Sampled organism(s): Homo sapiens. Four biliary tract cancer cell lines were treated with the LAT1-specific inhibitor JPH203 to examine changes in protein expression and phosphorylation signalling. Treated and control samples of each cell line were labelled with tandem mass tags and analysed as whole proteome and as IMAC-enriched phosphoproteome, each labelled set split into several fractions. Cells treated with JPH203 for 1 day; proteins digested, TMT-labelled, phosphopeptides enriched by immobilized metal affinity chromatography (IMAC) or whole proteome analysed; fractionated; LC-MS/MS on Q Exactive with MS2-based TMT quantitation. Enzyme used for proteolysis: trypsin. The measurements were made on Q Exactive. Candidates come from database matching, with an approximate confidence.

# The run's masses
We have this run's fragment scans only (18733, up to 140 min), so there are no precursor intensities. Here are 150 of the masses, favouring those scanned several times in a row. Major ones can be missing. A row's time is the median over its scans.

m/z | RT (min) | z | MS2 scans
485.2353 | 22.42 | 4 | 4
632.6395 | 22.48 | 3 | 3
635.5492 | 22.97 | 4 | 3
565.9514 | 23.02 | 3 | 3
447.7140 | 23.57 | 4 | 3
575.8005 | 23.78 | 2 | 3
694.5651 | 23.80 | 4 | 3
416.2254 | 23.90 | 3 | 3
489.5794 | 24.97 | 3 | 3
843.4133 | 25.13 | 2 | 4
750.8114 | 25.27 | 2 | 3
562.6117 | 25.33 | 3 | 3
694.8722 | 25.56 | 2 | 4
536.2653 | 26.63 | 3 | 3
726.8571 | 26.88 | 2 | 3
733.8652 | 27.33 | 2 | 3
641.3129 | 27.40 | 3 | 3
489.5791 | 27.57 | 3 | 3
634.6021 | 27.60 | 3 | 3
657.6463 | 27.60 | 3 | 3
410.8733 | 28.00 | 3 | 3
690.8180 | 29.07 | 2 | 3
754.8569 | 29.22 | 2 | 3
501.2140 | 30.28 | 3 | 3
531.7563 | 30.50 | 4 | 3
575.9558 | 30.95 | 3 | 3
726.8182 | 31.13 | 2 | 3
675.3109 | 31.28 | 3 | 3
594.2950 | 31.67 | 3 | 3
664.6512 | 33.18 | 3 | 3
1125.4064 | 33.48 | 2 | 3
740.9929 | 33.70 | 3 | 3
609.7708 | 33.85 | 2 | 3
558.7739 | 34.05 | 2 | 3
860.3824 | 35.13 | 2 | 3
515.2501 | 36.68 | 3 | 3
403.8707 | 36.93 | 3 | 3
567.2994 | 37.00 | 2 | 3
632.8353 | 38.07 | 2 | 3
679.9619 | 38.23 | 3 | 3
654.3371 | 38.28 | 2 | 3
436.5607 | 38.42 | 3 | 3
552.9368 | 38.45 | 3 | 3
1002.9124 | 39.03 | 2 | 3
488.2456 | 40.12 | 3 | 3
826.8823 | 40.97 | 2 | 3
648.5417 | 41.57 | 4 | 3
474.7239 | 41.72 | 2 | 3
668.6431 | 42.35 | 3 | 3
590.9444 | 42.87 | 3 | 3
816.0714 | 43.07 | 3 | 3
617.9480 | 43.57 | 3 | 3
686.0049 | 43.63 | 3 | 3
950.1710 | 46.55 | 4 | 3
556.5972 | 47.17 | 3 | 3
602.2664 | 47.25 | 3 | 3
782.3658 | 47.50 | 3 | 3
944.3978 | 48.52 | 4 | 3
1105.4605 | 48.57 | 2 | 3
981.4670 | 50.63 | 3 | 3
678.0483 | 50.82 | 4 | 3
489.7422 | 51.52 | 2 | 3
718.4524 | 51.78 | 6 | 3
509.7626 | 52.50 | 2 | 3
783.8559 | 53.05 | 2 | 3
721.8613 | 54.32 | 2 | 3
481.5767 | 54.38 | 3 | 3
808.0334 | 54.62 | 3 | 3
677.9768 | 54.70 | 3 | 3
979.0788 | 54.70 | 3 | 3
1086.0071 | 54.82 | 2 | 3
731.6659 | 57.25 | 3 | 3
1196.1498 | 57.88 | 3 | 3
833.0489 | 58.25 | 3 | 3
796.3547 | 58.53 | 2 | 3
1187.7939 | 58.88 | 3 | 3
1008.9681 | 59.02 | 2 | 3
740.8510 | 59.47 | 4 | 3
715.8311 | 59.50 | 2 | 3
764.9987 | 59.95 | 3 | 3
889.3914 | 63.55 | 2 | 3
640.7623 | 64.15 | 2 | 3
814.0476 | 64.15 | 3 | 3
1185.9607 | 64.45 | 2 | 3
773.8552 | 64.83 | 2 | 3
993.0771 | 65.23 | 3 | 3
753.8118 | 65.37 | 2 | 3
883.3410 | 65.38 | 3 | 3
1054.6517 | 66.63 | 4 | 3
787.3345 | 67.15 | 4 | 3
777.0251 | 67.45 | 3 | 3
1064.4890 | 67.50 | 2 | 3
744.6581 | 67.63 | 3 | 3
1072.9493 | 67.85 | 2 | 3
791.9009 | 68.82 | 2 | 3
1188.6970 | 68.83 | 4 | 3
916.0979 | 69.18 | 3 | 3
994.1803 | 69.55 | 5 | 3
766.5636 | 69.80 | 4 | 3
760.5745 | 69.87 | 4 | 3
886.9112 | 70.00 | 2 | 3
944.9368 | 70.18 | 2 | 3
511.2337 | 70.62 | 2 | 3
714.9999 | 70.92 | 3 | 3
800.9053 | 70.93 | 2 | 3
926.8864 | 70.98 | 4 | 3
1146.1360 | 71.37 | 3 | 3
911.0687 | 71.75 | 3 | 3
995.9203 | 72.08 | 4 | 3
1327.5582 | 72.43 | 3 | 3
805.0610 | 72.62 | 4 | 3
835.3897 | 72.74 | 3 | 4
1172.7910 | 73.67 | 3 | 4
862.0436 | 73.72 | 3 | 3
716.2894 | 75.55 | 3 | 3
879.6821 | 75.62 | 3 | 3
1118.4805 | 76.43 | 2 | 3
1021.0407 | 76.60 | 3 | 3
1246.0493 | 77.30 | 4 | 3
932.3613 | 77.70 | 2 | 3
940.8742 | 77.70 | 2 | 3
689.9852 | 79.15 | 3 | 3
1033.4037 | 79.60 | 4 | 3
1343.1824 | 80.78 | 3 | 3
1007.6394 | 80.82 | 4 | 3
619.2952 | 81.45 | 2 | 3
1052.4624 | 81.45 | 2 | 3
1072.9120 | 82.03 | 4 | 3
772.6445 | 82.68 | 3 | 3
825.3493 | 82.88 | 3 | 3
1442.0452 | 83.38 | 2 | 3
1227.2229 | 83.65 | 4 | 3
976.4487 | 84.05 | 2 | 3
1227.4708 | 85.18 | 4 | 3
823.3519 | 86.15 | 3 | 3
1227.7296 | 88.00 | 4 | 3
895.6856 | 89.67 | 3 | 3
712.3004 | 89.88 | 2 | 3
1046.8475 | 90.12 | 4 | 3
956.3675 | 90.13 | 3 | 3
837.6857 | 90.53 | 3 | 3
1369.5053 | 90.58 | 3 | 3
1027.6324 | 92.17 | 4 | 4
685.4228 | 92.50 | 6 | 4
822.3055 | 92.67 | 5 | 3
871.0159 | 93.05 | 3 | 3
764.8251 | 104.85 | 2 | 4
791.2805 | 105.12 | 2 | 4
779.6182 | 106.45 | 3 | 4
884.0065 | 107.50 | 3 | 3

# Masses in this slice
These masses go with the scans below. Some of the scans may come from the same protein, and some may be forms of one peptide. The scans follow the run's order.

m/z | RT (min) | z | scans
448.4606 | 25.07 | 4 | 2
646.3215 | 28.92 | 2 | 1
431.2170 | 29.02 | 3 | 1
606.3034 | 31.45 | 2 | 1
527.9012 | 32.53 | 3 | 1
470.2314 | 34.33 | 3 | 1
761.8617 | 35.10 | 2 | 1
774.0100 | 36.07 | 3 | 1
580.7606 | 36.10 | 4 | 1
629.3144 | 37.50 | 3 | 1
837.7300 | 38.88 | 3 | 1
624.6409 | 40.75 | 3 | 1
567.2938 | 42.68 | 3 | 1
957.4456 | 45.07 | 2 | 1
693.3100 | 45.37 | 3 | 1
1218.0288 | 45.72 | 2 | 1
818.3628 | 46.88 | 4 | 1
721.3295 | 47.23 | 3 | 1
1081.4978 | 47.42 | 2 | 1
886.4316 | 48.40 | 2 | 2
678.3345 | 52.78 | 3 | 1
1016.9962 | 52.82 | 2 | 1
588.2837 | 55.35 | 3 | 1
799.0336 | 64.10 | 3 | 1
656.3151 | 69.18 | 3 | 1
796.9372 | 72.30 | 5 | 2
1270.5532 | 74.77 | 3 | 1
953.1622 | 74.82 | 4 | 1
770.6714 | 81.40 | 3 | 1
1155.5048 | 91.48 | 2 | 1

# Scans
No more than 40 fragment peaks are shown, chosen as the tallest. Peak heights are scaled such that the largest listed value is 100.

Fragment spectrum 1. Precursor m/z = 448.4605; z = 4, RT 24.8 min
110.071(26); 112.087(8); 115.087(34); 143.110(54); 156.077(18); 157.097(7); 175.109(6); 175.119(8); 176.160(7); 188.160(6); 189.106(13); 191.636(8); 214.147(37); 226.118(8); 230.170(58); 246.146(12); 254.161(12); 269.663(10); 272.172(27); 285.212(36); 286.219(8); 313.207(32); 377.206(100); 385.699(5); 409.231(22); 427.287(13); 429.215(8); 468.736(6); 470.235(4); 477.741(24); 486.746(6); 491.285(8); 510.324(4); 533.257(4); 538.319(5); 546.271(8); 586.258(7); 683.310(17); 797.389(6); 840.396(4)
Peptide candidates: {"[TMT6plex]-M[Oxidation]PQPSSGRES[Phospho]PRH": 0.70, "[TMT6plex]-M[Oxidation]PQPS[Phospho]SGRESPRH": 0.10, "[TMT6plex]-M[Oxidation]PQPSS[Phospho]GRESPRH": 0.10}
Peaks accounted for under the best match:
156.077  y1 +H
409.231  y3 +PR
377.206  b1 +[TMT6plex]-M[Oxidation]
546.271  y10-H3PO4++
586.258  y10-H2O++
538.319  b3-CH4SO
110.071  H immonium
112.087  R-NH3 immonium
230.170  tag ion

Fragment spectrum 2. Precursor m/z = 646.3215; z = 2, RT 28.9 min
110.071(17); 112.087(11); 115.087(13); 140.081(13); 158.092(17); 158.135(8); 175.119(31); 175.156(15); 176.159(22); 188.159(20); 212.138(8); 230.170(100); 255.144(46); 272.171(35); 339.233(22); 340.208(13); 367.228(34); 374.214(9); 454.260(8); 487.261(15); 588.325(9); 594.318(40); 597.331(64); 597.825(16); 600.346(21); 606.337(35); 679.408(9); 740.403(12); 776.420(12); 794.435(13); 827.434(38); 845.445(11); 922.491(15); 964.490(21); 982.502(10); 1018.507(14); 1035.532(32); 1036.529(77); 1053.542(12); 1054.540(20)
Peptide candidates: {"[TMT6plex]-HSGT[Phospho]ISQPR": 0.99}
Peaks accounted for:
175.119  y1 +R
272.171  y2 +P
487.261  y4 +SQ
600.346  y5 +I
367.228  b1 +[TMT6plex]-H
454.260  b2 +S
158.092  y1-NH3
255.144  y2-NH3
740.403  y7-H3PO4
827.434  y8-H3PO4
594.318  b4-H3PO4
794.435  b6-H3PO4
922.491  b7-H3PO4
339.233  a1
597.331  prec-H3PO4++
110.071  H immonium
112.087  R-NH3 immonium
230.170  tag ion

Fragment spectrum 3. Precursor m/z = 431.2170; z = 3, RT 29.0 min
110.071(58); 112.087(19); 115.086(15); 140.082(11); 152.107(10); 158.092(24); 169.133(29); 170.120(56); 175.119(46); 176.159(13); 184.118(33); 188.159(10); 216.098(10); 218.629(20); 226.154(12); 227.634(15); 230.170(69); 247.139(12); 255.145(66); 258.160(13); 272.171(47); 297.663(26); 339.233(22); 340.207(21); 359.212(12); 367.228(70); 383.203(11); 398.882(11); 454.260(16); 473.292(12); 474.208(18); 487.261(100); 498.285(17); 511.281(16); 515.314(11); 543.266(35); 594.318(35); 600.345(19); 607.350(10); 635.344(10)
Same neutral mass as scan 2, at another charge and at about the same time. Recurring here: scan 2's b1, b2, y1, y2, y4 and y5.
Peptide candidates: {"[TMT6plex]-HSGT[Phospho]ISQPR": 0.95, "[TMT6plex]-HS[Phospho]GTISQPR": 0.05}
Peaks accounted for under the best match:
175.119  y1 +R
272.171  y2 +P
487.261  y4 +SQ
600.345  y5 +I
367.228  b1 +[TMT6plex]-H
184.118  b1++
454.260  b2 +S
227.634  b2++
511.281  b3 +G
158.092  y1-NH3
255.145  y2-NH3
383.203  y3-NH3
218.629  b2-H2O++
247.139  b3-H2O++
594.318  b4-H3PO4
297.663  b4-H3PO4++
339.233  a1
216.098  SQ internal
110.071  H immonium
112.087  R-NH3 immonium
230.170  tag ion

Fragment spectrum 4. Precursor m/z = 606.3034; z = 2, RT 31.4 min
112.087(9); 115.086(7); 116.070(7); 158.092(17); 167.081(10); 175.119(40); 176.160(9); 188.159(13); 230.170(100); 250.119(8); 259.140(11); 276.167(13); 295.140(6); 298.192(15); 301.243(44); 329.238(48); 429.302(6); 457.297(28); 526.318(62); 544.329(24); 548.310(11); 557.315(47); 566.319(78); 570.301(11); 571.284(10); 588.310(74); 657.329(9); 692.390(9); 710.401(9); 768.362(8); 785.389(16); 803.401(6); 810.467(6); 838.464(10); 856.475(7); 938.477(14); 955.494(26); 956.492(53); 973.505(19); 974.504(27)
Peptide candidates: {"[TMT6plex]-VQS[Phospho]PSQTR": 0.98}
Peaks accounted for:
175.119  y1 +R
276.167  y2 +T
588.310  y5 +PSQ
329.238  b1 +[TMT6plex]-V
457.297  b2 +Q
158.092  y1-NH3
259.140  y2-NH3
570.301  y5-H2O
571.284  y5-NH3
657.329  y6-H3PO4
785.389  y7-H3PO4
526.318  b3-H3PO4
710.401  b5-H3PO4
838.464  b6-H3PO4
301.243  a1
429.302  a2
557.315  prec-H3PO4++
112.087  R-NH3 immonium
230.170  tag ion

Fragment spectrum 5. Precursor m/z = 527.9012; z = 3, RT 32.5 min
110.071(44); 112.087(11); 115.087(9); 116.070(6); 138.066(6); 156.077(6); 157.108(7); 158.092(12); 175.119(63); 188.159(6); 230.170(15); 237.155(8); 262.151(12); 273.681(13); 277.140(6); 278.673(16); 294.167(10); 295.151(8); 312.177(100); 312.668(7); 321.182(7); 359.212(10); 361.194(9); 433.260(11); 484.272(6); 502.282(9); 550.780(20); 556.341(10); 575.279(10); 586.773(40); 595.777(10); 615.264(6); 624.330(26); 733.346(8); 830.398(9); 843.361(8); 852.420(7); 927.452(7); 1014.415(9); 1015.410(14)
Peptide candidates: {"[TMT6plex]-EGS[Phospho]RPMMGDHR": 0.99}
Peaks accounted for:
175.119  y1 +R
312.177  y2 +H
615.264  y5 +MGD
843.361  y7 +PM
359.212  b1 +[TMT6plex]-E
157.108  y1-H2O
158.092  y1-NH3
294.167  y2-H2O
295.151  y2-NH3
321.182  b4-H3PO4++
586.773  b9-H3PO4++
110.071  H immonium
112.087  R-NH3 immonium
230.170  tag ion

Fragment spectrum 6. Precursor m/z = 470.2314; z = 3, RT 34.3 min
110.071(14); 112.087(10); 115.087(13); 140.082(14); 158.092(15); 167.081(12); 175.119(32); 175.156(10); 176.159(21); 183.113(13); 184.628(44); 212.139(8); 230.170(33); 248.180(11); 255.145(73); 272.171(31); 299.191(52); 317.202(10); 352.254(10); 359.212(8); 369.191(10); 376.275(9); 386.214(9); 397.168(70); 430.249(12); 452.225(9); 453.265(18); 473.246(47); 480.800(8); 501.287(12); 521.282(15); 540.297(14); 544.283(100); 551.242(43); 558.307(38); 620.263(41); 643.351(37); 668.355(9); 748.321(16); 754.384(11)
Peptide candidates: {"[TMT6plex]-S[Phospho]PGSQVASNPR": 0.99}
Peaks accounted for:
175.119  y1 +R
272.171  y2 +P
386.214  y3 +N
473.246  y4 +S
544.283  y5 +A
643.351  y6 +V
397.168  b1 +[TMT6plex]-S[Phospho]
551.242  b3 +PG
158.092  y1-NH3
255.145  y2-NH3
369.191  y3-NH3
754.384  y7-NH3
453.265  b3-H3PO4
540.297  b4-H3PO4
620.263  b4-H2O
668.355  b5-H3PO4
748.321  b5-H2O
112.087  R-NH3 immonium
230.170  tag ion

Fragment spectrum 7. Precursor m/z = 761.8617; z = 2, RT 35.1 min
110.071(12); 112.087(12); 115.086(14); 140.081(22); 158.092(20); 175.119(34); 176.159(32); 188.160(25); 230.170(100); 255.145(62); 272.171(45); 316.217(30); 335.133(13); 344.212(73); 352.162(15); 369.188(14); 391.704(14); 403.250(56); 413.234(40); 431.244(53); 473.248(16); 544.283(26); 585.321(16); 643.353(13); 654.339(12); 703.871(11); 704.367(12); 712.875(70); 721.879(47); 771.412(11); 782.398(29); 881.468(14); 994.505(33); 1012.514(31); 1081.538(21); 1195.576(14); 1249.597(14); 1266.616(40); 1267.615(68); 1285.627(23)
Compared with scan 6, the neutral mass is about 114.04 Da heavier. Shared peaks include scan 6's y1, y2, y4, y5 and y6.
Peptide candidates: {"[TMT6plex]-NSPGS[Phospho]QVASNPR": 0.98}
Peaks accounted for:
175.119  y1 +R
272.171  y2 +P
473.248  y4 +SN
544.283  y5 +A
643.353  y6 +V
771.412  y7 +Q
344.212  b1 +[TMT6plex]-N
431.244  b2 +S
585.321  b4 +PG
158.092  y1-NH3
255.145  y2-NH3
369.188  y3-NH3
994.505  y10-H3PO4
1081.538  y11-H3PO4
413.234  b2-H2O
654.339  b5-H3PO4
782.398  b6-H3PO4
881.468  b7-H3PO4
316.217  a1
403.250  a2
712.875  prec-H3PO4++
112.087  R-NH3 immonium
230.170  tag ion

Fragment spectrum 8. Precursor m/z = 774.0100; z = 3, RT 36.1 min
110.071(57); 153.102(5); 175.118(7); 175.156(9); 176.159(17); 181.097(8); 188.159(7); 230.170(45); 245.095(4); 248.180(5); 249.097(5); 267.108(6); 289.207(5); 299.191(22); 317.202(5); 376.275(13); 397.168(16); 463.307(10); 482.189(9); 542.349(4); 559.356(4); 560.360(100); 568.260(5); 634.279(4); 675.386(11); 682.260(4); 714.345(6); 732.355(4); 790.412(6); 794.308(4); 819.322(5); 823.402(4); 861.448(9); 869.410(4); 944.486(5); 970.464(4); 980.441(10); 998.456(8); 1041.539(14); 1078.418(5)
Peptide candidates: {"[TMT6plex]-S[Phospho]PASC[Carbamidomethyl]HEHPM[Oxidation]ADDPSK[TMT6plex]": 0.99}
Peaks accounted for:
376.275  y1 +K[TMT6plex]
463.307  y2 +S
560.360  y3 +P
675.386  y4 +D
790.412  y5 +D
861.448  y6 +A
397.168  b1 +[TMT6plex]-S[Phospho]
1078.418  b7
542.349  y3-H2O
944.486  y7-CH4SO
1041.539  y8-CH4SO
634.279  b4-H2O
714.345  b5-H3PO4
794.308  b5-H2O
980.441  b7-H3PO4
245.095  PM[Oxidation] internal
249.097  HE-H2O internal
267.108  HE internal
682.260  PASC[Carbamidomethyl]HE internal
110.071  H immonium
230.170  tag ion

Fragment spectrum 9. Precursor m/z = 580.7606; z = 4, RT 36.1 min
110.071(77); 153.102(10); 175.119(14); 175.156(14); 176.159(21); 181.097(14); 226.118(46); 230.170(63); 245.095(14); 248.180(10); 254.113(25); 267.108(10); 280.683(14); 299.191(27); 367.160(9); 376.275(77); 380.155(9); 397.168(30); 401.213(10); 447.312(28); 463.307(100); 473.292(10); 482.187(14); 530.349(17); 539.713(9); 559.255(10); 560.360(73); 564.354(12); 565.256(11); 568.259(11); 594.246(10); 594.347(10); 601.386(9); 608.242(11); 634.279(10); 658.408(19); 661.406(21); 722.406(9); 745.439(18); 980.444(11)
Same neutral mass as scan 8, in a different charge state and at about the same time. Shared peaks include that scan's b1, y1, y2 and y3.
Peptide candidates: {"[TMT6plex]-S[Phospho]PASC[Carbamidomethyl]HEHPM[Oxidation]ADDPSK[TMT6plex]": 0.90}
Peaks accounted for:
376.275  y1 +K[TMT6plex]
463.307  y2 +S
560.360  y3 +P
280.683  y3++
397.168  b1 +[TMT6plex]-S[Phospho]
565.256  b3 +PA
539.713  b7++
608.242  b8++ +H
634.279  b4-H2O
980.444  b7-H3PO4
559.255  b8-H3PO4++
245.095  PM[Oxidation] internal
267.108  HE internal
110.071  H immonium
230.170  tag ion

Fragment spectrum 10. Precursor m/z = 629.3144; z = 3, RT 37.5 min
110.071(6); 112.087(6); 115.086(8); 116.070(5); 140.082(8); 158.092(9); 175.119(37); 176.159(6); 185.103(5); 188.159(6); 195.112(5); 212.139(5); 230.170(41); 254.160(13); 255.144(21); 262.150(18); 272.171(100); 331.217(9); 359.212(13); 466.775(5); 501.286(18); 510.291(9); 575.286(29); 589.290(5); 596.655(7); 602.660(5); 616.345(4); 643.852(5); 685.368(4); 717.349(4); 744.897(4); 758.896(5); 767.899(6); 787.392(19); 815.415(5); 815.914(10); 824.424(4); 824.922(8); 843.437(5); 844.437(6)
Peptide candidates: {"[TMT6plex]-ETDK[TMT6plex]S[Phospho]PTSTEPR": 0.98}
Peaks accounted for:
175.119  y1 +R
272.171  y2 +P
589.290  y5 +STE
787.392  y7 +PT
359.212  b1 +[TMT6plex]-E
575.286  b3 +TD
466.775  b4++ +K[TMT6plex]
158.092  y1-NH3
254.160  y2-H2O
255.144  y2-NH3
501.286  b5-H3PO4++
643.852  b8-H3PO4++
758.896  b10-H3PO4++
331.217  a1
596.655  prec-H3PO4+++
112.087  R-NH3 immonium
230.170  tag ion

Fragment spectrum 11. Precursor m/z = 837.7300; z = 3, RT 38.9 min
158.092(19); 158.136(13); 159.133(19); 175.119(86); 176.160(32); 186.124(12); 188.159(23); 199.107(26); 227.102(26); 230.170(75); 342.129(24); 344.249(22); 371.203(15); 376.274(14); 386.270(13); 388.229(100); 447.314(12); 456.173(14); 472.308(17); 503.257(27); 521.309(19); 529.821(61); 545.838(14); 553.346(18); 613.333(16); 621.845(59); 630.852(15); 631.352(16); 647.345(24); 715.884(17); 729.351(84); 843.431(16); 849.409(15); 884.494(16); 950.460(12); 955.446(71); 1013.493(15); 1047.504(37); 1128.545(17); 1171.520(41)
Peptide candidates: {"[TMT6plex]-RK[TMT6plex]AEDS[Phospho]DSEPEPEDNVR": 0.98}
Peaks accounted for:
175.119  y1 +R
388.229  y3 +NV
503.257  y4 +D
729.351  y6 +PE
955.446  y8 +PE
1171.520  y10 +SE
386.270  b1 +[TMT6plex]-R
472.308  b4++ +K[TMT6plex]AE
529.821  b5++ +D
158.092  y1-NH3
371.203  y3-NH3
521.309  b5-NH3++
621.845  b7-H3PO4++
1013.493  b14-H3PO4++
199.107  EP-CO internal
227.102  EP internal
342.129  PED internal
456.173  PEDN internal
230.170  tag ion

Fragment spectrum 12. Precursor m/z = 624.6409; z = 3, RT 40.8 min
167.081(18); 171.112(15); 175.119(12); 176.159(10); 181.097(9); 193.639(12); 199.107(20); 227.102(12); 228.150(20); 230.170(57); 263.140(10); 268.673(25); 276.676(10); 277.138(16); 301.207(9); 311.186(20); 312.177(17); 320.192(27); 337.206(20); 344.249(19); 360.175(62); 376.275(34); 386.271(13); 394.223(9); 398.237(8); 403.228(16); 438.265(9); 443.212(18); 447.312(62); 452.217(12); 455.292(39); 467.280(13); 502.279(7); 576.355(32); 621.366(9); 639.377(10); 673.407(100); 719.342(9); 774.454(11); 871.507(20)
Peptide candidates: {"[TMT6plex]-RS[Phospho]PSPS[Phospho]PTPEAK[TMT6plex]": 0.65, "[TMT6plex]-RS[Phospho]PS[Phospho]PSPTPEAK[TMT6plex]": 0.35}
Peaks accounted for under the best match:
376.275  y1 +K[TMT6plex]
447.312  y2 +A
576.355  y3 +E
673.407  y4 +P
337.206  y4++
774.454  y5 +T
871.507  y6 +P
386.271  b1 +[TMT6plex]-R
193.639  b1++
277.138  b2++ +S[Phospho]
455.292  b2-H3PO4
228.150  b2-H3PO4++
276.676  b3-H3PO4++
639.377  b4-H3PO4
719.342  b4-H2O
320.192  b4-H3PO4++
360.175  b4-H2O++
452.217  b6-H3PO4++
171.112  PT-CO internal
181.097  PT-H2O internal
199.107  PT internal
227.102  PE internal
230.170  tag ion

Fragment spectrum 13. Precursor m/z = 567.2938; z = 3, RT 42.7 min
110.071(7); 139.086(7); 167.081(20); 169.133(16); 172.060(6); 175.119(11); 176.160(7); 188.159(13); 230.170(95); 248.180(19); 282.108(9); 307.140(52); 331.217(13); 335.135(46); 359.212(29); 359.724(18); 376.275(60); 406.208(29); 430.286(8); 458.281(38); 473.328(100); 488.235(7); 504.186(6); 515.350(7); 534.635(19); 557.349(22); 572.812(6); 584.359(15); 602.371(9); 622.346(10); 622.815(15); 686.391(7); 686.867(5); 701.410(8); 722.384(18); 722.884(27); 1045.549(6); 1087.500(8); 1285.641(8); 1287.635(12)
Peptide candidates: {"[TMT6plex]-EVVES[Phospho]EGERK[TMT6plex]": 0.98}
Peaks accounted for:
376.275  y1 +K[TMT6plex]
359.724  y4++ +GER
359.212  b1 +[TMT6plex]-E
458.281  b2 +V
557.349  b3 +V
686.391  b4 +E
515.350  y2-NH3
701.410  y4-NH3
1045.549  y7-H3PO4
572.812  y8-H3PO4++
622.346  y9-H3PO4++
430.286  a2
534.635  prec-H3PO4+++
230.170  tag ion

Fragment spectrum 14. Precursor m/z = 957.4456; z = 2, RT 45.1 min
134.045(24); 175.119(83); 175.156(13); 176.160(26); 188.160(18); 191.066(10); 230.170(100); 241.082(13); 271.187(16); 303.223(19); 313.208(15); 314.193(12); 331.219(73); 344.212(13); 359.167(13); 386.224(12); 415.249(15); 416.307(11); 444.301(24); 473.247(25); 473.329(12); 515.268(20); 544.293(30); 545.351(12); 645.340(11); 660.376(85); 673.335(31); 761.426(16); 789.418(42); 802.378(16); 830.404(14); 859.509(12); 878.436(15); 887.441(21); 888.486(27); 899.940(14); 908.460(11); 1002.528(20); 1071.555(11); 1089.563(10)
Peptide candidates: {"[TMT6plex]-TLTDEVNSPDS[Phospho]DRR": 0.99}
Peaks accounted for:
175.119  y1 +R
331.219  b1 +[TMT6plex]-T
444.301  b2 +L
545.351  b3 +T
660.376  b4 +D
789.418  b5 +E
888.486  b6 +V
1002.528  b7 +N
1089.563  b8 +S
313.208  y2-H2O
314.193  y2-NH3
515.268  y4-H3PO4
1071.555  b8-H2O
303.223  a1
416.307  a2
761.426  a5
908.460  prec-H3PO4++
230.170  tag ion

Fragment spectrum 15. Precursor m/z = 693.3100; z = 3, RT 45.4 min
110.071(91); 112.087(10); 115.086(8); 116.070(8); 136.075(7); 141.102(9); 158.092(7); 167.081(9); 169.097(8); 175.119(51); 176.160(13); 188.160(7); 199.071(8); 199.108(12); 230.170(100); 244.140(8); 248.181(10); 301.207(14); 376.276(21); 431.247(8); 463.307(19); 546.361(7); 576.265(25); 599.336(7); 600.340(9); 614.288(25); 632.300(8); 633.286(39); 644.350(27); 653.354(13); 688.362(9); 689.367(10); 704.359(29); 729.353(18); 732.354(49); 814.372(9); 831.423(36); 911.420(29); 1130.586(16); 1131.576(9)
Peptide candidates: {"[TMT6plex]-AC[Carbamidomethyl]DGVVHTPAEPTGDS[Phospho]R": 0.65, "[TMT6plex]-AC[Carbamidomethyl]DGVVHTPAEPT[Phospho]GDSR": 0.10}
Peaks accounted for under the best match:
175.119  y1 +R
301.207  b1 +[TMT6plex]-A
576.265  b3 +C[Carbamidomethyl]D
633.286  b4 +G
732.354  b5 +V
831.423  b6 +V
158.092  y1-NH3
244.140  y2-H3PO4
614.288  y6-H3PO4
814.372  y8-H3PO4
911.420  y9-H3PO4
704.359  a5
141.102  PA-CO internal
169.097  PA internal
199.108  TP internal
110.071  H immonium
112.087  R-NH3 immonium
230.170  tag ion

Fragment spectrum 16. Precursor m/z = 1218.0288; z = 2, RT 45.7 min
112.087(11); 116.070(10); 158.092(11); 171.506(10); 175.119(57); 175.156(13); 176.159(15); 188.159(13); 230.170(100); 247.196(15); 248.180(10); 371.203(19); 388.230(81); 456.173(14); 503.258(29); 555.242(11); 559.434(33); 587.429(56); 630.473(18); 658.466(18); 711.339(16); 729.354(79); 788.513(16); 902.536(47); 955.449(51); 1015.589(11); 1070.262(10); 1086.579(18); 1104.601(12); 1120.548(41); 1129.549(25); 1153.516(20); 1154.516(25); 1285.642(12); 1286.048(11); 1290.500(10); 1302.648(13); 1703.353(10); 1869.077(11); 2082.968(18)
Compared with scan 11, the neutral mass is about 76.13 Da lighter. Recurring here: that scan's y1, y3, y4, y6 and y8.
Peptide candidates: {"[TMT6plex]-K[TMT6plex]AEDS[Phospho]DS[Phospho]EPEPEDNVR": 0.99}
Peaks accounted for:
175.119  y1 +R
388.230  y3 +NV
503.258  y4 +D
729.354  y6 +PE
955.449  y8 +PE
587.429  b1 +[TMT6plex]-K[TMT6plex]
658.466  b2 +A
902.536  b4 +ED
158.092  y1-NH3
371.203  y3-NH3
711.339  y6-H2O
1153.516  y10-H3PO4
1086.579  b6-H3PO4
559.434  a1
630.473  a2
456.173  PEDN internal
555.242  PEDNV internal
112.087  R-NH3 immonium
230.170  tag ion
1154.516  y10-H3PO4 iso1

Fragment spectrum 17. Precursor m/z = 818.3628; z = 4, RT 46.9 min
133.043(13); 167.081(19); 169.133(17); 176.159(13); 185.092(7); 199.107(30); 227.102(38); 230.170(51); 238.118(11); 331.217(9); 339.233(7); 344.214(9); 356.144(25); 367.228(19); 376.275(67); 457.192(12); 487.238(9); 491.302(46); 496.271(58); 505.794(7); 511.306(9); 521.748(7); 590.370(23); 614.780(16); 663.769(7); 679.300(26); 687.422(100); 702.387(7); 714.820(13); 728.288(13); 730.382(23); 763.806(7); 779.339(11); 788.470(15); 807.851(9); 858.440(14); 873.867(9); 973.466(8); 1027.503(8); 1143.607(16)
Peptide candidates: {"[TMT6plex]-HEPHQDS[Phospho]GEEAEGC[Carbamidomethyl]PSAPEETPVDK[TMT6plex]": 0.99}
Peaks accounted for:
376.275  y1 +K[TMT6plex]
491.302  y2 +D
590.370  y3 +V
687.422  y4 +P
344.214  y4++
788.470  y5 +T
1143.607  y8 +PEE
367.228  b1 +[TMT6plex]-H
496.271  b2 +E
730.382  b4 +PH
858.440  b5 +Q
973.466  b6 +D
487.238  b6++
663.769  b9++ +S[Phospho]GE
728.288  b10++ +E
763.806  b11++ +A
521.748  b7-H3PO4++
614.780  b9-H3PO4++
679.300  b10-H3PO4++
714.820  b11-H3PO4++
779.339  b12-H3PO4++
807.851  b13-H3PO4++
339.233  a1
702.387  a4
167.081  PS-H2O internal
185.092  PS internal
199.107  TP internal
227.102  EP internal
356.144  PEE internal
457.192  PEET internal
133.043  C(cam) immonium
230.170  tag ion

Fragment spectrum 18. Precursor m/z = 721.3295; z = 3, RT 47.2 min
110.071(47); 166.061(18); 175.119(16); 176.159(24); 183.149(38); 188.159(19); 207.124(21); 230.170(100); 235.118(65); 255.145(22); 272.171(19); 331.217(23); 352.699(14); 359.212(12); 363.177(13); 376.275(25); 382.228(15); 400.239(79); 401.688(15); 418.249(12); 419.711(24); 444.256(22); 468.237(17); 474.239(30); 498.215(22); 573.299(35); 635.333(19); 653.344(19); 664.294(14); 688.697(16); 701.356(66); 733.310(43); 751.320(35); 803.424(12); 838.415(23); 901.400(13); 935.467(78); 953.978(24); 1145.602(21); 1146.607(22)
Peptide candidates: {"[TMT6plex]-TS[Phospho]PSS[Phospho]PAPLPHQEATPR": 0.40, "[TMT6plex]-TS[Phospho]PS[Phospho]SPAPLPHQEATPR": 0.35, "[TMT6plex]-TSPS[Phospho]S[Phospho]PAPLPHQEATPR": 0.15}
Peaks accounted for under the best match:
175.119  y1 +R
272.171  y2 +P
444.256  y4 +AT
573.299  y5 +E
701.356  y6 +Q
838.415  y7 +H
419.711  y7++
935.467  y8 +P
468.237  y8++
1145.602  y10 +PL
331.217  b1 +[TMT6plex]-T
498.215  b2 +S[Phospho]
255.145  y2-NH3
400.239  b2-H3PO4
664.294  b4-H2O
751.320  b5-H3PO4
207.124  PH-CO internal
235.118  PH internal
363.177  PHQ internal
110.071  H immonium
230.170  tag ion
1146.607  y10 iso1

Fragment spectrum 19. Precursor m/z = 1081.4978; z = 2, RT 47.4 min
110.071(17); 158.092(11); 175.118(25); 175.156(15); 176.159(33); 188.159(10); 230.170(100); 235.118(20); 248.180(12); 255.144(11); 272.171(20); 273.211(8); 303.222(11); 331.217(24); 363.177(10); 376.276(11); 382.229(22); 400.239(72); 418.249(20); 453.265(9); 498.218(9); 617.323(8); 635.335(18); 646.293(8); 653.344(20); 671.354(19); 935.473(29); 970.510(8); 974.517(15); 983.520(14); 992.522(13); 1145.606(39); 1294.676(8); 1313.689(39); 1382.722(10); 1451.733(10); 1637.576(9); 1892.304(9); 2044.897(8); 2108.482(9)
Peptide candidates: {"[TMT6plex]-TS[Phospho]PSS[Phospho]PAPLPHQEATPR": 0.55, "[TMT6plex]-TSPS[Phospho]S[Phospho]PAPLPHQEATPR": 0.40}
Peaks accounted for under the best match:
175.118  y1 +R
272.171  y2 +P
935.473  y8
1145.606  y10 +PL
1313.689  y12 +PA
331.217  b1 +[TMT6plex]-T
498.218  b2 +S[Phospho]
158.092  y1-NH3
255.144  y2-NH3
1382.722  y13-H3PO4
400.239  b2-H3PO4
303.222  a1
235.118  PH internal
363.177  PHQ internal
110.071  H immonium
230.170  tag ion

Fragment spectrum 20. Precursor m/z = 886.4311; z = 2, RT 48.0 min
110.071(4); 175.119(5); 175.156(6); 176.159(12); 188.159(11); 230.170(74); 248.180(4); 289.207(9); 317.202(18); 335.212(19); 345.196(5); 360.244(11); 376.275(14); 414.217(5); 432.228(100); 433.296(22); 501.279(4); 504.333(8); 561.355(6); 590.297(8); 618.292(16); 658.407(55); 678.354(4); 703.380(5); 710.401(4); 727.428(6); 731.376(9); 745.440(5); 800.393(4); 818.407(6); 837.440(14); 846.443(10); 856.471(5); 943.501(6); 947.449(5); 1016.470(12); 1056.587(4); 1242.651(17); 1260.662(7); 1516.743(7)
Peptide candidates: {"[TMT6plex]-SNGELSES[Phospho]PGAGK[TMT6plex] as its M+1 isotope": 0.35, "[TMT6plex]-SNGELS[Phospho]ESPGAGK[TMT6plex] as its M+1 isotope": 0.35, "[TMT6plex]-S[Phospho]N[Deamidated]GELSESPGAGK[TMT6plex]": 0.25}
Peaks accounted for under the best match:
376.275  y1 +K[TMT6plex]
433.296  y2 +G
504.333  y3 +A
561.355  y4 +G
658.407  y5 +P
317.202  b1 +[TMT6plex]-S
727.428  y6-H3PO4
856.471  y7-H3PO4
943.501  y8-H3PO4
1056.587  y9-H3PO4
1242.651  y11-H3PO4
414.217  b2-NH3
800.393  b6-NH3
289.207  a1
230.170  tag ion

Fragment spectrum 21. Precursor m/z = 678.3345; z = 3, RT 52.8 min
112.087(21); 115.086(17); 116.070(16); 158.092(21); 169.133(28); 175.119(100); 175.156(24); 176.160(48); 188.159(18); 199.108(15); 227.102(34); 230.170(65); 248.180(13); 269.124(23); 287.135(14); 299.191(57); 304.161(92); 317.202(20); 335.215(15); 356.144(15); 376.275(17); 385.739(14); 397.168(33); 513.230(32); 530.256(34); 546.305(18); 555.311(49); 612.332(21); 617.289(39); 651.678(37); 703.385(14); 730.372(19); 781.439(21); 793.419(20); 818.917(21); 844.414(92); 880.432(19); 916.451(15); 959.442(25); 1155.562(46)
Peptide candidates: {"[TMT6plex]-S[Phospho]PVREPVDNLSPEER": 0.99}
Peaks accounted for:
175.119  y1 +R
304.161  y2 +E
530.256  y4 +PE
617.289  y5 +S
730.372  y6 +L
844.414  y7 +N
959.442  y8 +D
1155.562  y10 +PV
818.917  y14++
397.168  b1 +[TMT6plex]-S[Phospho]
158.092  y1-NH3
287.135  y2-NH3
513.230  y4-NH3
546.305  b8-H3PO4++
703.385  b11-H3PO4++
199.108  EP-CO internal
227.102  EP internal
356.144  PEE internal
112.087  R-NH3 immonium
230.170  tag ion

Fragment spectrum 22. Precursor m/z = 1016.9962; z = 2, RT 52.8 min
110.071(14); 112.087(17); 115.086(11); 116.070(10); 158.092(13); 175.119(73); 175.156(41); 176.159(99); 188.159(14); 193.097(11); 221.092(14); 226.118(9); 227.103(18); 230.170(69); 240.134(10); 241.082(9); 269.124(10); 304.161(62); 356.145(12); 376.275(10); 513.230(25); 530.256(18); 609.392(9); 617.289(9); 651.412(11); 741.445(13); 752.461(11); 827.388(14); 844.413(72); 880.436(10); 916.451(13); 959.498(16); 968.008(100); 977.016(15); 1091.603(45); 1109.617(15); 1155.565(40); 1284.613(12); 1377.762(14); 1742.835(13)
Same neutral mass as scan 21, in a different charge state and at about the same time. Recurring here: that scan's y1, y2, y4, y5, y7 and y10.
Peptide candidates: {"[TMT6plex]-S[Phospho]PVREPVDNLSPEER": 0.99}
Peaks accounted for:
175.119  y1 +R
304.161  y2 +E
530.256  y4 +PE
617.289  y5 +S
844.413  y7 +NL
1155.565  y10 +PVD
1284.613  y11 +E
158.092  y1-NH3
513.230  y4-NH3
827.388  y7-NH3
651.412  b4-H3PO4
1091.603  b8-H3PO4
968.008  prec-H3PO4++
227.103  EP internal
356.145  PEE internal
112.087  R-NH3 immonium
230.170  tag ion

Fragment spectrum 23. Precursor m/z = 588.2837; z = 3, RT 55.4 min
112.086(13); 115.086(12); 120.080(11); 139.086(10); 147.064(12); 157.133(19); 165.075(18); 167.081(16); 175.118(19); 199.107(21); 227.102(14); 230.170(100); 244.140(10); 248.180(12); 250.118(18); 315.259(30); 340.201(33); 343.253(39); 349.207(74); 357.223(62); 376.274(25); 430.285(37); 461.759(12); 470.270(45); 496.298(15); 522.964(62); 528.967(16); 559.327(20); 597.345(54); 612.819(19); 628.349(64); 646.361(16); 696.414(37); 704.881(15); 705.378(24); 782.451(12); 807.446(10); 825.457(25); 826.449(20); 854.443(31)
Peptide candidates: {"[TMT6plex]-ISES[Phospho]PEVTRLS[Phospho]R": 0.80, "[TMT6plex]-ISES[Phospho]PEVT[Phospho]RLSR": 0.05}
Peaks accounted for under the best match:
175.118  y1 +R
343.253  b1 +[TMT6plex]-I
430.285  b2 +S
559.327  b3 +E
244.140  y2-H3PO4
357.223  y3-H3PO4
470.270  y8-H3PO4++
628.349  b4-H3PO4
854.443  b6-H3PO4
315.259  a1
112.086  R-NH3 immonium
230.170  tag ion

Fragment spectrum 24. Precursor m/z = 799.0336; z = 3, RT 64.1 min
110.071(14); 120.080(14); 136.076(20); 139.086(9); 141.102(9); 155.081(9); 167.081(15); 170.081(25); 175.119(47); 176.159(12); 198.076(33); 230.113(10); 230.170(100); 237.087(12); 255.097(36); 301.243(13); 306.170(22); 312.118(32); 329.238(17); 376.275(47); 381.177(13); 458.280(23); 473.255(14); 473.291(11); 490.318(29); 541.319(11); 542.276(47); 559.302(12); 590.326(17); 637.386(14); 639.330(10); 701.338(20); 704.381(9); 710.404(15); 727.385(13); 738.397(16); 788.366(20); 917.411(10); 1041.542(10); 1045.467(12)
Peptide candidates: {"[TMT6plex]-QNSPVT[Phospho]QDGIQESPWQDR as its M+1 isotope": 0.55, "[TMT6plex]-Q[Deamidated]NSPVT[Phospho]QDGIQESPWQDR": 0.15, "[TMT6plex]-QN[Deamidated]SPVT[Phospho]QDGIQESPWQDR": 0.15}
Peaks accounted for under the best match:
175.119  y1 +R
701.338  y5
788.366  y6 +S
917.411  y7 +E
1045.467  y8 +Q
559.302  b3 +[TMT6plex]-QNS
542.276  b3-NH3
639.330  b4-NH3
738.397  b5-NH3
230.170  tag ion

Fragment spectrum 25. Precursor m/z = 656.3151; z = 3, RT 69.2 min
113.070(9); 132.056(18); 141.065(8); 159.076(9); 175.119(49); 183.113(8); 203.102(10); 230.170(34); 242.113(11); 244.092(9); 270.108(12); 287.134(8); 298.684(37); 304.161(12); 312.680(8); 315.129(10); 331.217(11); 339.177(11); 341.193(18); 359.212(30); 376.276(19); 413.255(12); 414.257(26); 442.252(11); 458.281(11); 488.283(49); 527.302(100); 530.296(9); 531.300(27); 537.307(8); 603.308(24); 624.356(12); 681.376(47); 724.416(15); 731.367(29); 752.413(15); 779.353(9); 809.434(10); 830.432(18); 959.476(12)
Peptide candidates: {"[TMT6plex]-EVS[Phospho]PGAGTEVQDALER": 0.99}
Peaks accounted for:
175.119  y1 +R
304.161  y2 +E
488.283  y4 +AL
603.308  y5 +D
731.367  y6 +Q
830.432  y7 +V
959.476  y8 +E
359.212  b1 +[TMT6plex]-E
458.281  b2 +V
779.353  b5 +S[Phospho]PG
287.134  y2-NH3
527.302  b3-H3PO4
624.356  b4-H3PO4
681.376  b5-H3PO4
752.413  b6-H3PO4
809.434  b7-H3PO4
331.217  a1
141.065  GT-H2O internal
159.076  GT internal
244.092  QD internal
315.129  QDA internal
230.170  tag ion

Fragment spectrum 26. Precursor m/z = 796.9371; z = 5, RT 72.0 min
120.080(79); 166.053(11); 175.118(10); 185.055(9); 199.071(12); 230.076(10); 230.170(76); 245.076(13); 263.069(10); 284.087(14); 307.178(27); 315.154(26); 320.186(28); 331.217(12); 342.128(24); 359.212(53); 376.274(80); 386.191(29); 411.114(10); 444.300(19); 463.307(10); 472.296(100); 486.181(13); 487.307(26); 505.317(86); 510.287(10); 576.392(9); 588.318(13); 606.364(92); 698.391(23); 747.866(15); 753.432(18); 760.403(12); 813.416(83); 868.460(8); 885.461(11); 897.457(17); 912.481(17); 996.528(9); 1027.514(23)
Peptide candidates: {"[TMT6plex]-EIPEDVDM[Oxidation]EEEK[TMT6plex]ES[Phospho]EDS[Phospho]DEENDFTEK[TMT6plex]": 0.90}
Peaks accounted for:
376.274  y1 +K[TMT6plex]
505.317  y2 +E
606.364  y3 +T
753.432  y4 +F
868.460  y5 +D
359.212  b1 +[TMT6plex]-E
472.296  b2 +I
698.391  b4 +PE
813.416  b5 +D
912.481  b6 +V
1027.514  b7 +D
487.307  y2-H2O
331.217  a1
444.300  a2
230.076  ND internal
245.076  ED internal
263.069  DM[Oxidation] internal
342.128  PED internal
120.080  F immonium
230.170  tag ion

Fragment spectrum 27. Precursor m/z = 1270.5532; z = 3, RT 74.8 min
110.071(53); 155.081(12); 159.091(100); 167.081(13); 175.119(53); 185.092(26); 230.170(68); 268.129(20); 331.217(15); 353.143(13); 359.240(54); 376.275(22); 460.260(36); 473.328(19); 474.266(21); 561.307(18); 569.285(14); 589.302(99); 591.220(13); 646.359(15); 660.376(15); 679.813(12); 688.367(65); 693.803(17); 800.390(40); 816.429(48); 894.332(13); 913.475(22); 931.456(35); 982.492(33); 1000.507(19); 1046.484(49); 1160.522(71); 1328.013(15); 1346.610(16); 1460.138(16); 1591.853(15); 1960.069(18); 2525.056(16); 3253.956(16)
Peptide candidates: {"[TMT6plex]-TEEVQDDNWGETTTAITGTS[Phospho]EHSIS[Phospho]QEDIAR": 0.20, "[TMT6plex]-TEEVQDDNWGETTTAIT[Phospho]GTSEHSIS[Phospho]QEDIAR": 0.15, "[TMT6plex]-TEEVQDDNWGET[Phospho]TTAITGTSEHSIS[Phospho]QEDIAR": 0.15, "[TMT6plex]-TEEVQDDNWGETT[Phospho]TAITGTSEHSIS[Phospho]QEDIAR": 0.15}
Peaks accounted for under the best match:
175.119  y1 +R
359.240  y3 +IA
474.266  y4 +D
331.217  b1 +[TMT6plex]-T
460.260  b2 +E
589.302  b3 +E
688.367  b4 +V
816.429  b5 +Q
931.456  b6 +D
1046.484  b7 +D
1160.522  b8 +N
1346.610  b9 +W
800.390  y7-H3PO4
913.475  y8-H3PO4
1000.507  y9-H3PO4
569.285  y10-H3PO4++
561.307  a3
660.376  a4
110.071  H immonium
159.091  W immonium
230.170  tag ion

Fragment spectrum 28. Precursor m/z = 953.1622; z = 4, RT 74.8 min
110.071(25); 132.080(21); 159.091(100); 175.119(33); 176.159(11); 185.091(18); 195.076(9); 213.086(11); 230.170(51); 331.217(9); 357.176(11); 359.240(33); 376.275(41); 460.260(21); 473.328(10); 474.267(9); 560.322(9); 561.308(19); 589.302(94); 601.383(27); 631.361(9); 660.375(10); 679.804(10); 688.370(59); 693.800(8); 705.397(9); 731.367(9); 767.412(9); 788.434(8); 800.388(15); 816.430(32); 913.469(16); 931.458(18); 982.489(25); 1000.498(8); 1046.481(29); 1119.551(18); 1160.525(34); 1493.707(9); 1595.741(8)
Peptide candidates: {"[TMT6plex]-TEEVQDDNWGETTTAITGTS[Phospho]EHSIS[Phospho]QEDIAR": 0.25, "[TMT6plex]-TEEVQDDNWGET[Phospho]TTAITGTSEHSIS[Phospho]QEDIAR": 0.15, "[TMT6plex]-TEEVQDDNWGETTT[Phospho]AITGTSEHSIS[Phospho]QEDIAR": 0.15, "[TMT6plex]-TEEVQDDNWGETT[Phospho]TAITGTSEHSIS[Phospho]QEDIAR": 0.15}
Peaks accounted for under the best match:
175.119  y1 +R
359.240  y3 +IA
474.267  y4 +D
731.367  y6 +QE
331.217  b1 +[TMT6plex]-T
460.260  b2 +E
589.302  b3 +E
688.370  b4 +V
816.430  b5 +Q
931.458  b6 +D
1046.481  b7 +D
1160.525  b8 +N
800.388  y7-H3PO4
913.469  y8-H3PO4
1000.498  y9-H3PO4
561.308  a3
660.375  a4
788.434  a5
357.176  EVQ internal
110.071  H immonium
159.091  W immonium
230.170  tag ion

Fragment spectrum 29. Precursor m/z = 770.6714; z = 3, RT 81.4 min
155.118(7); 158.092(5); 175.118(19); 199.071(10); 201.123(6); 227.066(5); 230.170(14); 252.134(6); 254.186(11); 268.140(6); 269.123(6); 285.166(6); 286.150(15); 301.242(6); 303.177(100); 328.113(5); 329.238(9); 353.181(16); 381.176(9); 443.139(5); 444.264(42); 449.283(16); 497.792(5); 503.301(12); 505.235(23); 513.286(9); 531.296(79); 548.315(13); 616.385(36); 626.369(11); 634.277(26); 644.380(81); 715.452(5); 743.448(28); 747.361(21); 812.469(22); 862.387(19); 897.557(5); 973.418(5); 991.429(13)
Peptide candidates: {"[TMT6plex]-VDSLVS[Phospho]LS[Phospho]EEDLESDQR": 0.99}
Peaks accounted for:
175.118  y1 +R
303.177  y2 +Q
505.235  y4 +SD
634.277  y5 +E
747.361  y6 +L
862.387  y7 +D
991.429  y8 +E
329.238  b1 +[TMT6plex]-V
444.264  b2 +D
531.296  b3 +S
644.380  b4 +L
743.448  b5 +V
158.092  y1-NH3
285.166  y2-H2O
286.150  y2-NH3
973.418  y8-H2O
513.286  b3-H2O
626.369  b4-H2O
812.469  b6-H3PO4
301.242  a1
503.301  a3
616.385  a4
715.452  a5
201.123  SL internal
230.170  tag ion

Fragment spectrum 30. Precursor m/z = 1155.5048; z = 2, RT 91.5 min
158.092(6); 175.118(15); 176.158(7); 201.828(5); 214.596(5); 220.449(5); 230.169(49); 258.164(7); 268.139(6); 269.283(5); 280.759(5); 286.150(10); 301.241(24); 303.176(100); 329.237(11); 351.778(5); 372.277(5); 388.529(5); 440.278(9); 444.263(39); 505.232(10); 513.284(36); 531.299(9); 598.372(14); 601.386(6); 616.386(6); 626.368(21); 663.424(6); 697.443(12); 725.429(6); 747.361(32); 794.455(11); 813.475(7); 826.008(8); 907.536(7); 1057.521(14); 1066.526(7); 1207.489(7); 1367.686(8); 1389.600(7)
Same neutral mass as scan 29, at another charge, but 10 min later. A modification may sit on another residue here, which would move the fragments between the two sites. The peaks in common include that scan's b1, b2, y1, y2, y4 and y6.
Peptide candidates: {"[TMT6plex]-VDS[Phospho]LVS[Phospho]LSEEDLESDQR": 0.80, "[TMT6plex]-VDS[Phospho]LVSLS[Phospho]EEDLESDQR": 0.15}
Peaks accounted for under the best match:
175.118  y1 +R
303.176  y2 +Q
505.232  y4 +SD
747.361  y6 +LE
1207.489  y10
329.237  b1 +[TMT6plex]-V
444.263  b2 +D
158.092  y1-NH3
286.150  y2-NH3
1389.600  y12-H3PO4
513.284  b3-H3PO4
626.368  b4-H3PO4
725.429  b5-H3PO4
301.241  a1
230.169  tag ion

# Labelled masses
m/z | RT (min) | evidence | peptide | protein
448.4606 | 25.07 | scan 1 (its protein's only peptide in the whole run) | [TMT6plex]-M[Oxidation]PQPSSGRES[Phospho]PRH (site uncertain) | NDUFV3 (or a close relative) (rests on one peptide)
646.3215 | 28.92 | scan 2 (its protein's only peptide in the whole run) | [TMT6plex]-HSGT[Phospho]ISQPR | BLTP2 (rests on one peptide)
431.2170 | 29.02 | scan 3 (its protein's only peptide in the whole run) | [TMT6plex]-HSGT[Phospho]ISQPR (site uncertain) | BLTP2 (rests on one peptide)
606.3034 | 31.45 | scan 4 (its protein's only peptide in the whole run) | [TMT6plex]-VQS[Phospho]PSQTR | BPTF (rests on one peptide)
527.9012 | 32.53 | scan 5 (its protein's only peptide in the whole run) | [TMT6plex]-EGS[Phospho]RPMMGDHR | SAFB2 (rests on one peptide)
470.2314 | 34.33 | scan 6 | [TMT6plex]-S[Phospho]PGSQVASNPR | XRN2
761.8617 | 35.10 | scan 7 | [TMT6plex]-NSPGS[Phospho]QVASNPR | XRN2
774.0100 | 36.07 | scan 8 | [TMT6plex]-S[Phospho]PASC[Carbamidomethyl]HEHPM[Oxidation]ADDPSK[TMT6plex] | OSBPL10
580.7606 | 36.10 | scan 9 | [TMT6plex]-S[Phospho]PASC[Carbamidomethyl]HEHPM[Oxidation]ADDPSK[TMT6plex] | OSBPL10
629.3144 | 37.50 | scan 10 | [TMT6plex]-ETDK[TMT6plex]S[Phospho]PTSTEPR | CCSAP
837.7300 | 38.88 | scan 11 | [TMT6plex]-RK[TMT6plex]AEDS[Phospho]DSEPEPEDNVR | XRN2
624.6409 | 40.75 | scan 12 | [TMT6plex]-RS[Phospho]PSPS[Phospho]PTPEAK[TMT6plex] (site uncertain) | SMARCC2
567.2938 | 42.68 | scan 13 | [TMT6plex]-EVVES[Phospho]EGERK[TMT6plex] | SMARCC2
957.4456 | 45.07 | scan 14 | [TMT6plex]-TLTDEVNSPDS[Phospho]DRR | SMARCC2
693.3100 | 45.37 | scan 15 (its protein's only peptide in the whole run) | [TMT6plex]-AC[Carbamidomethyl]DGVVHTPAEPTGDS[Phospho]R (uncertain) | C2orf72, if the peptide is right (rests on one peptide)
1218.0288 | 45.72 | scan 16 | [TMT6plex]-K[TMT6plex]AEDS[Phospho]DS[Phospho]EPEPEDNVR | XRN2
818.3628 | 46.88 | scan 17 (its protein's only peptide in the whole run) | [TMT6plex]-HEPHQDS[Phospho]GEEAEGC[Carbamidomethyl]PSAPEETPVDK[TMT6plex] | CLMN (rests on one peptide)
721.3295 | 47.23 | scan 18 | [TMT6plex]-TS[Phospho]PSS[Phospho]PAPLPHQEATPR (site uncertain) | SLC4A2
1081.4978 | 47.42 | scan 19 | [TMT6plex]-TS[Phospho]PSS[Phospho]PAPLPHQEATPR (site uncertain) | SLC4A2
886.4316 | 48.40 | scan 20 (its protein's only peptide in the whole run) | [TMT6plex]-SNGELSES[Phospho]PGAGK[TMT6plex] as its M+1 isotope (modification uncertain) | BPTF (rests on one peptide)
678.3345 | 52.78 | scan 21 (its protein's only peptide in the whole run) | [TMT6plex]-S[Phospho]PVREPVDNLSPEER | RBM23 (rests on one peptide)
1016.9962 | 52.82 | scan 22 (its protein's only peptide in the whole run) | [TMT6plex]-S[Phospho]PVREPVDNLSPEER | RBM23 (rests on one peptide)
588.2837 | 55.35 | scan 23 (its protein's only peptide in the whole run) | [TMT6plex]-ISES[Phospho]PEVTRLS[Phospho]R (site uncertain) | PLEKHA4 (rests on one peptide)
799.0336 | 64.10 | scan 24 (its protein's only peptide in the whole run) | [TMT6plex]-QNSPVT[Phospho]QDGIQESPWQDR as its M+1 isotope (uncertain) | BCAR3 (rests on one peptide)
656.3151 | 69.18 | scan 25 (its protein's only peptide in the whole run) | [TMT6plex]-EVS[Phospho]PGAGTEVQDALER | SARM1 (rests on one peptide)
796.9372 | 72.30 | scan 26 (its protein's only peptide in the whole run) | [TMT6plex]-EIPEDVDM[Oxidation]EEEK[TMT6plex]ES[Phospho]EDS[Phospho]DEENDFTEK[TMT6plex] | WDR75 (rests on one peptide)
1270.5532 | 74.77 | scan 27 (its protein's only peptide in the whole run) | [TMT6plex]-TEEVQDDNWGETTTAITGTS[Phospho]EHSIS[Phospho]QEDIAR (only a guess) | VANGL1, if the peptide is right (rests on one peptide)
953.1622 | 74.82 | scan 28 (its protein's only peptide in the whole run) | [TMT6plex]-TEEVQDDNWGETTTAITGTS[Phospho]EHSIS[Phospho]QEDIAR (only a guess) | VANGL1, if the peptide is right (rests on one peptide)
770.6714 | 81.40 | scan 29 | [TMT6plex]-VDSLVS[Phospho]LS[Phospho]EEDLESDQR | AKAP13
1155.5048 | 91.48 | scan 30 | [TMT6plex]-VDS[Phospho]LVS[Phospho]LSEEDLESDQR (site uncertain) | AKAP13

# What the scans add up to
- Scans 4 and 20: 2 peptides of Nucleosome-remodeling factor subunit BPTF (BPTF, Q12830). These scans cover residues 756-768 and 2469-2476 of its 3046 residues.
- Scans 6, 7, 11 and 16: 4 peptides of 5'-3' exoribonuclease 2 (XRN2, Q9H0D6). These scans cover residues 447-458 and 494-510 of its 950 residues.
- Scans 12, 13 and 14: 3 peptides of SWI/SNF complex subunit SMARCC2 (SMARCC2, Q8TAQ2). These scans cover residues 276-289, 301-312 and 837-846 of its 1214 residues.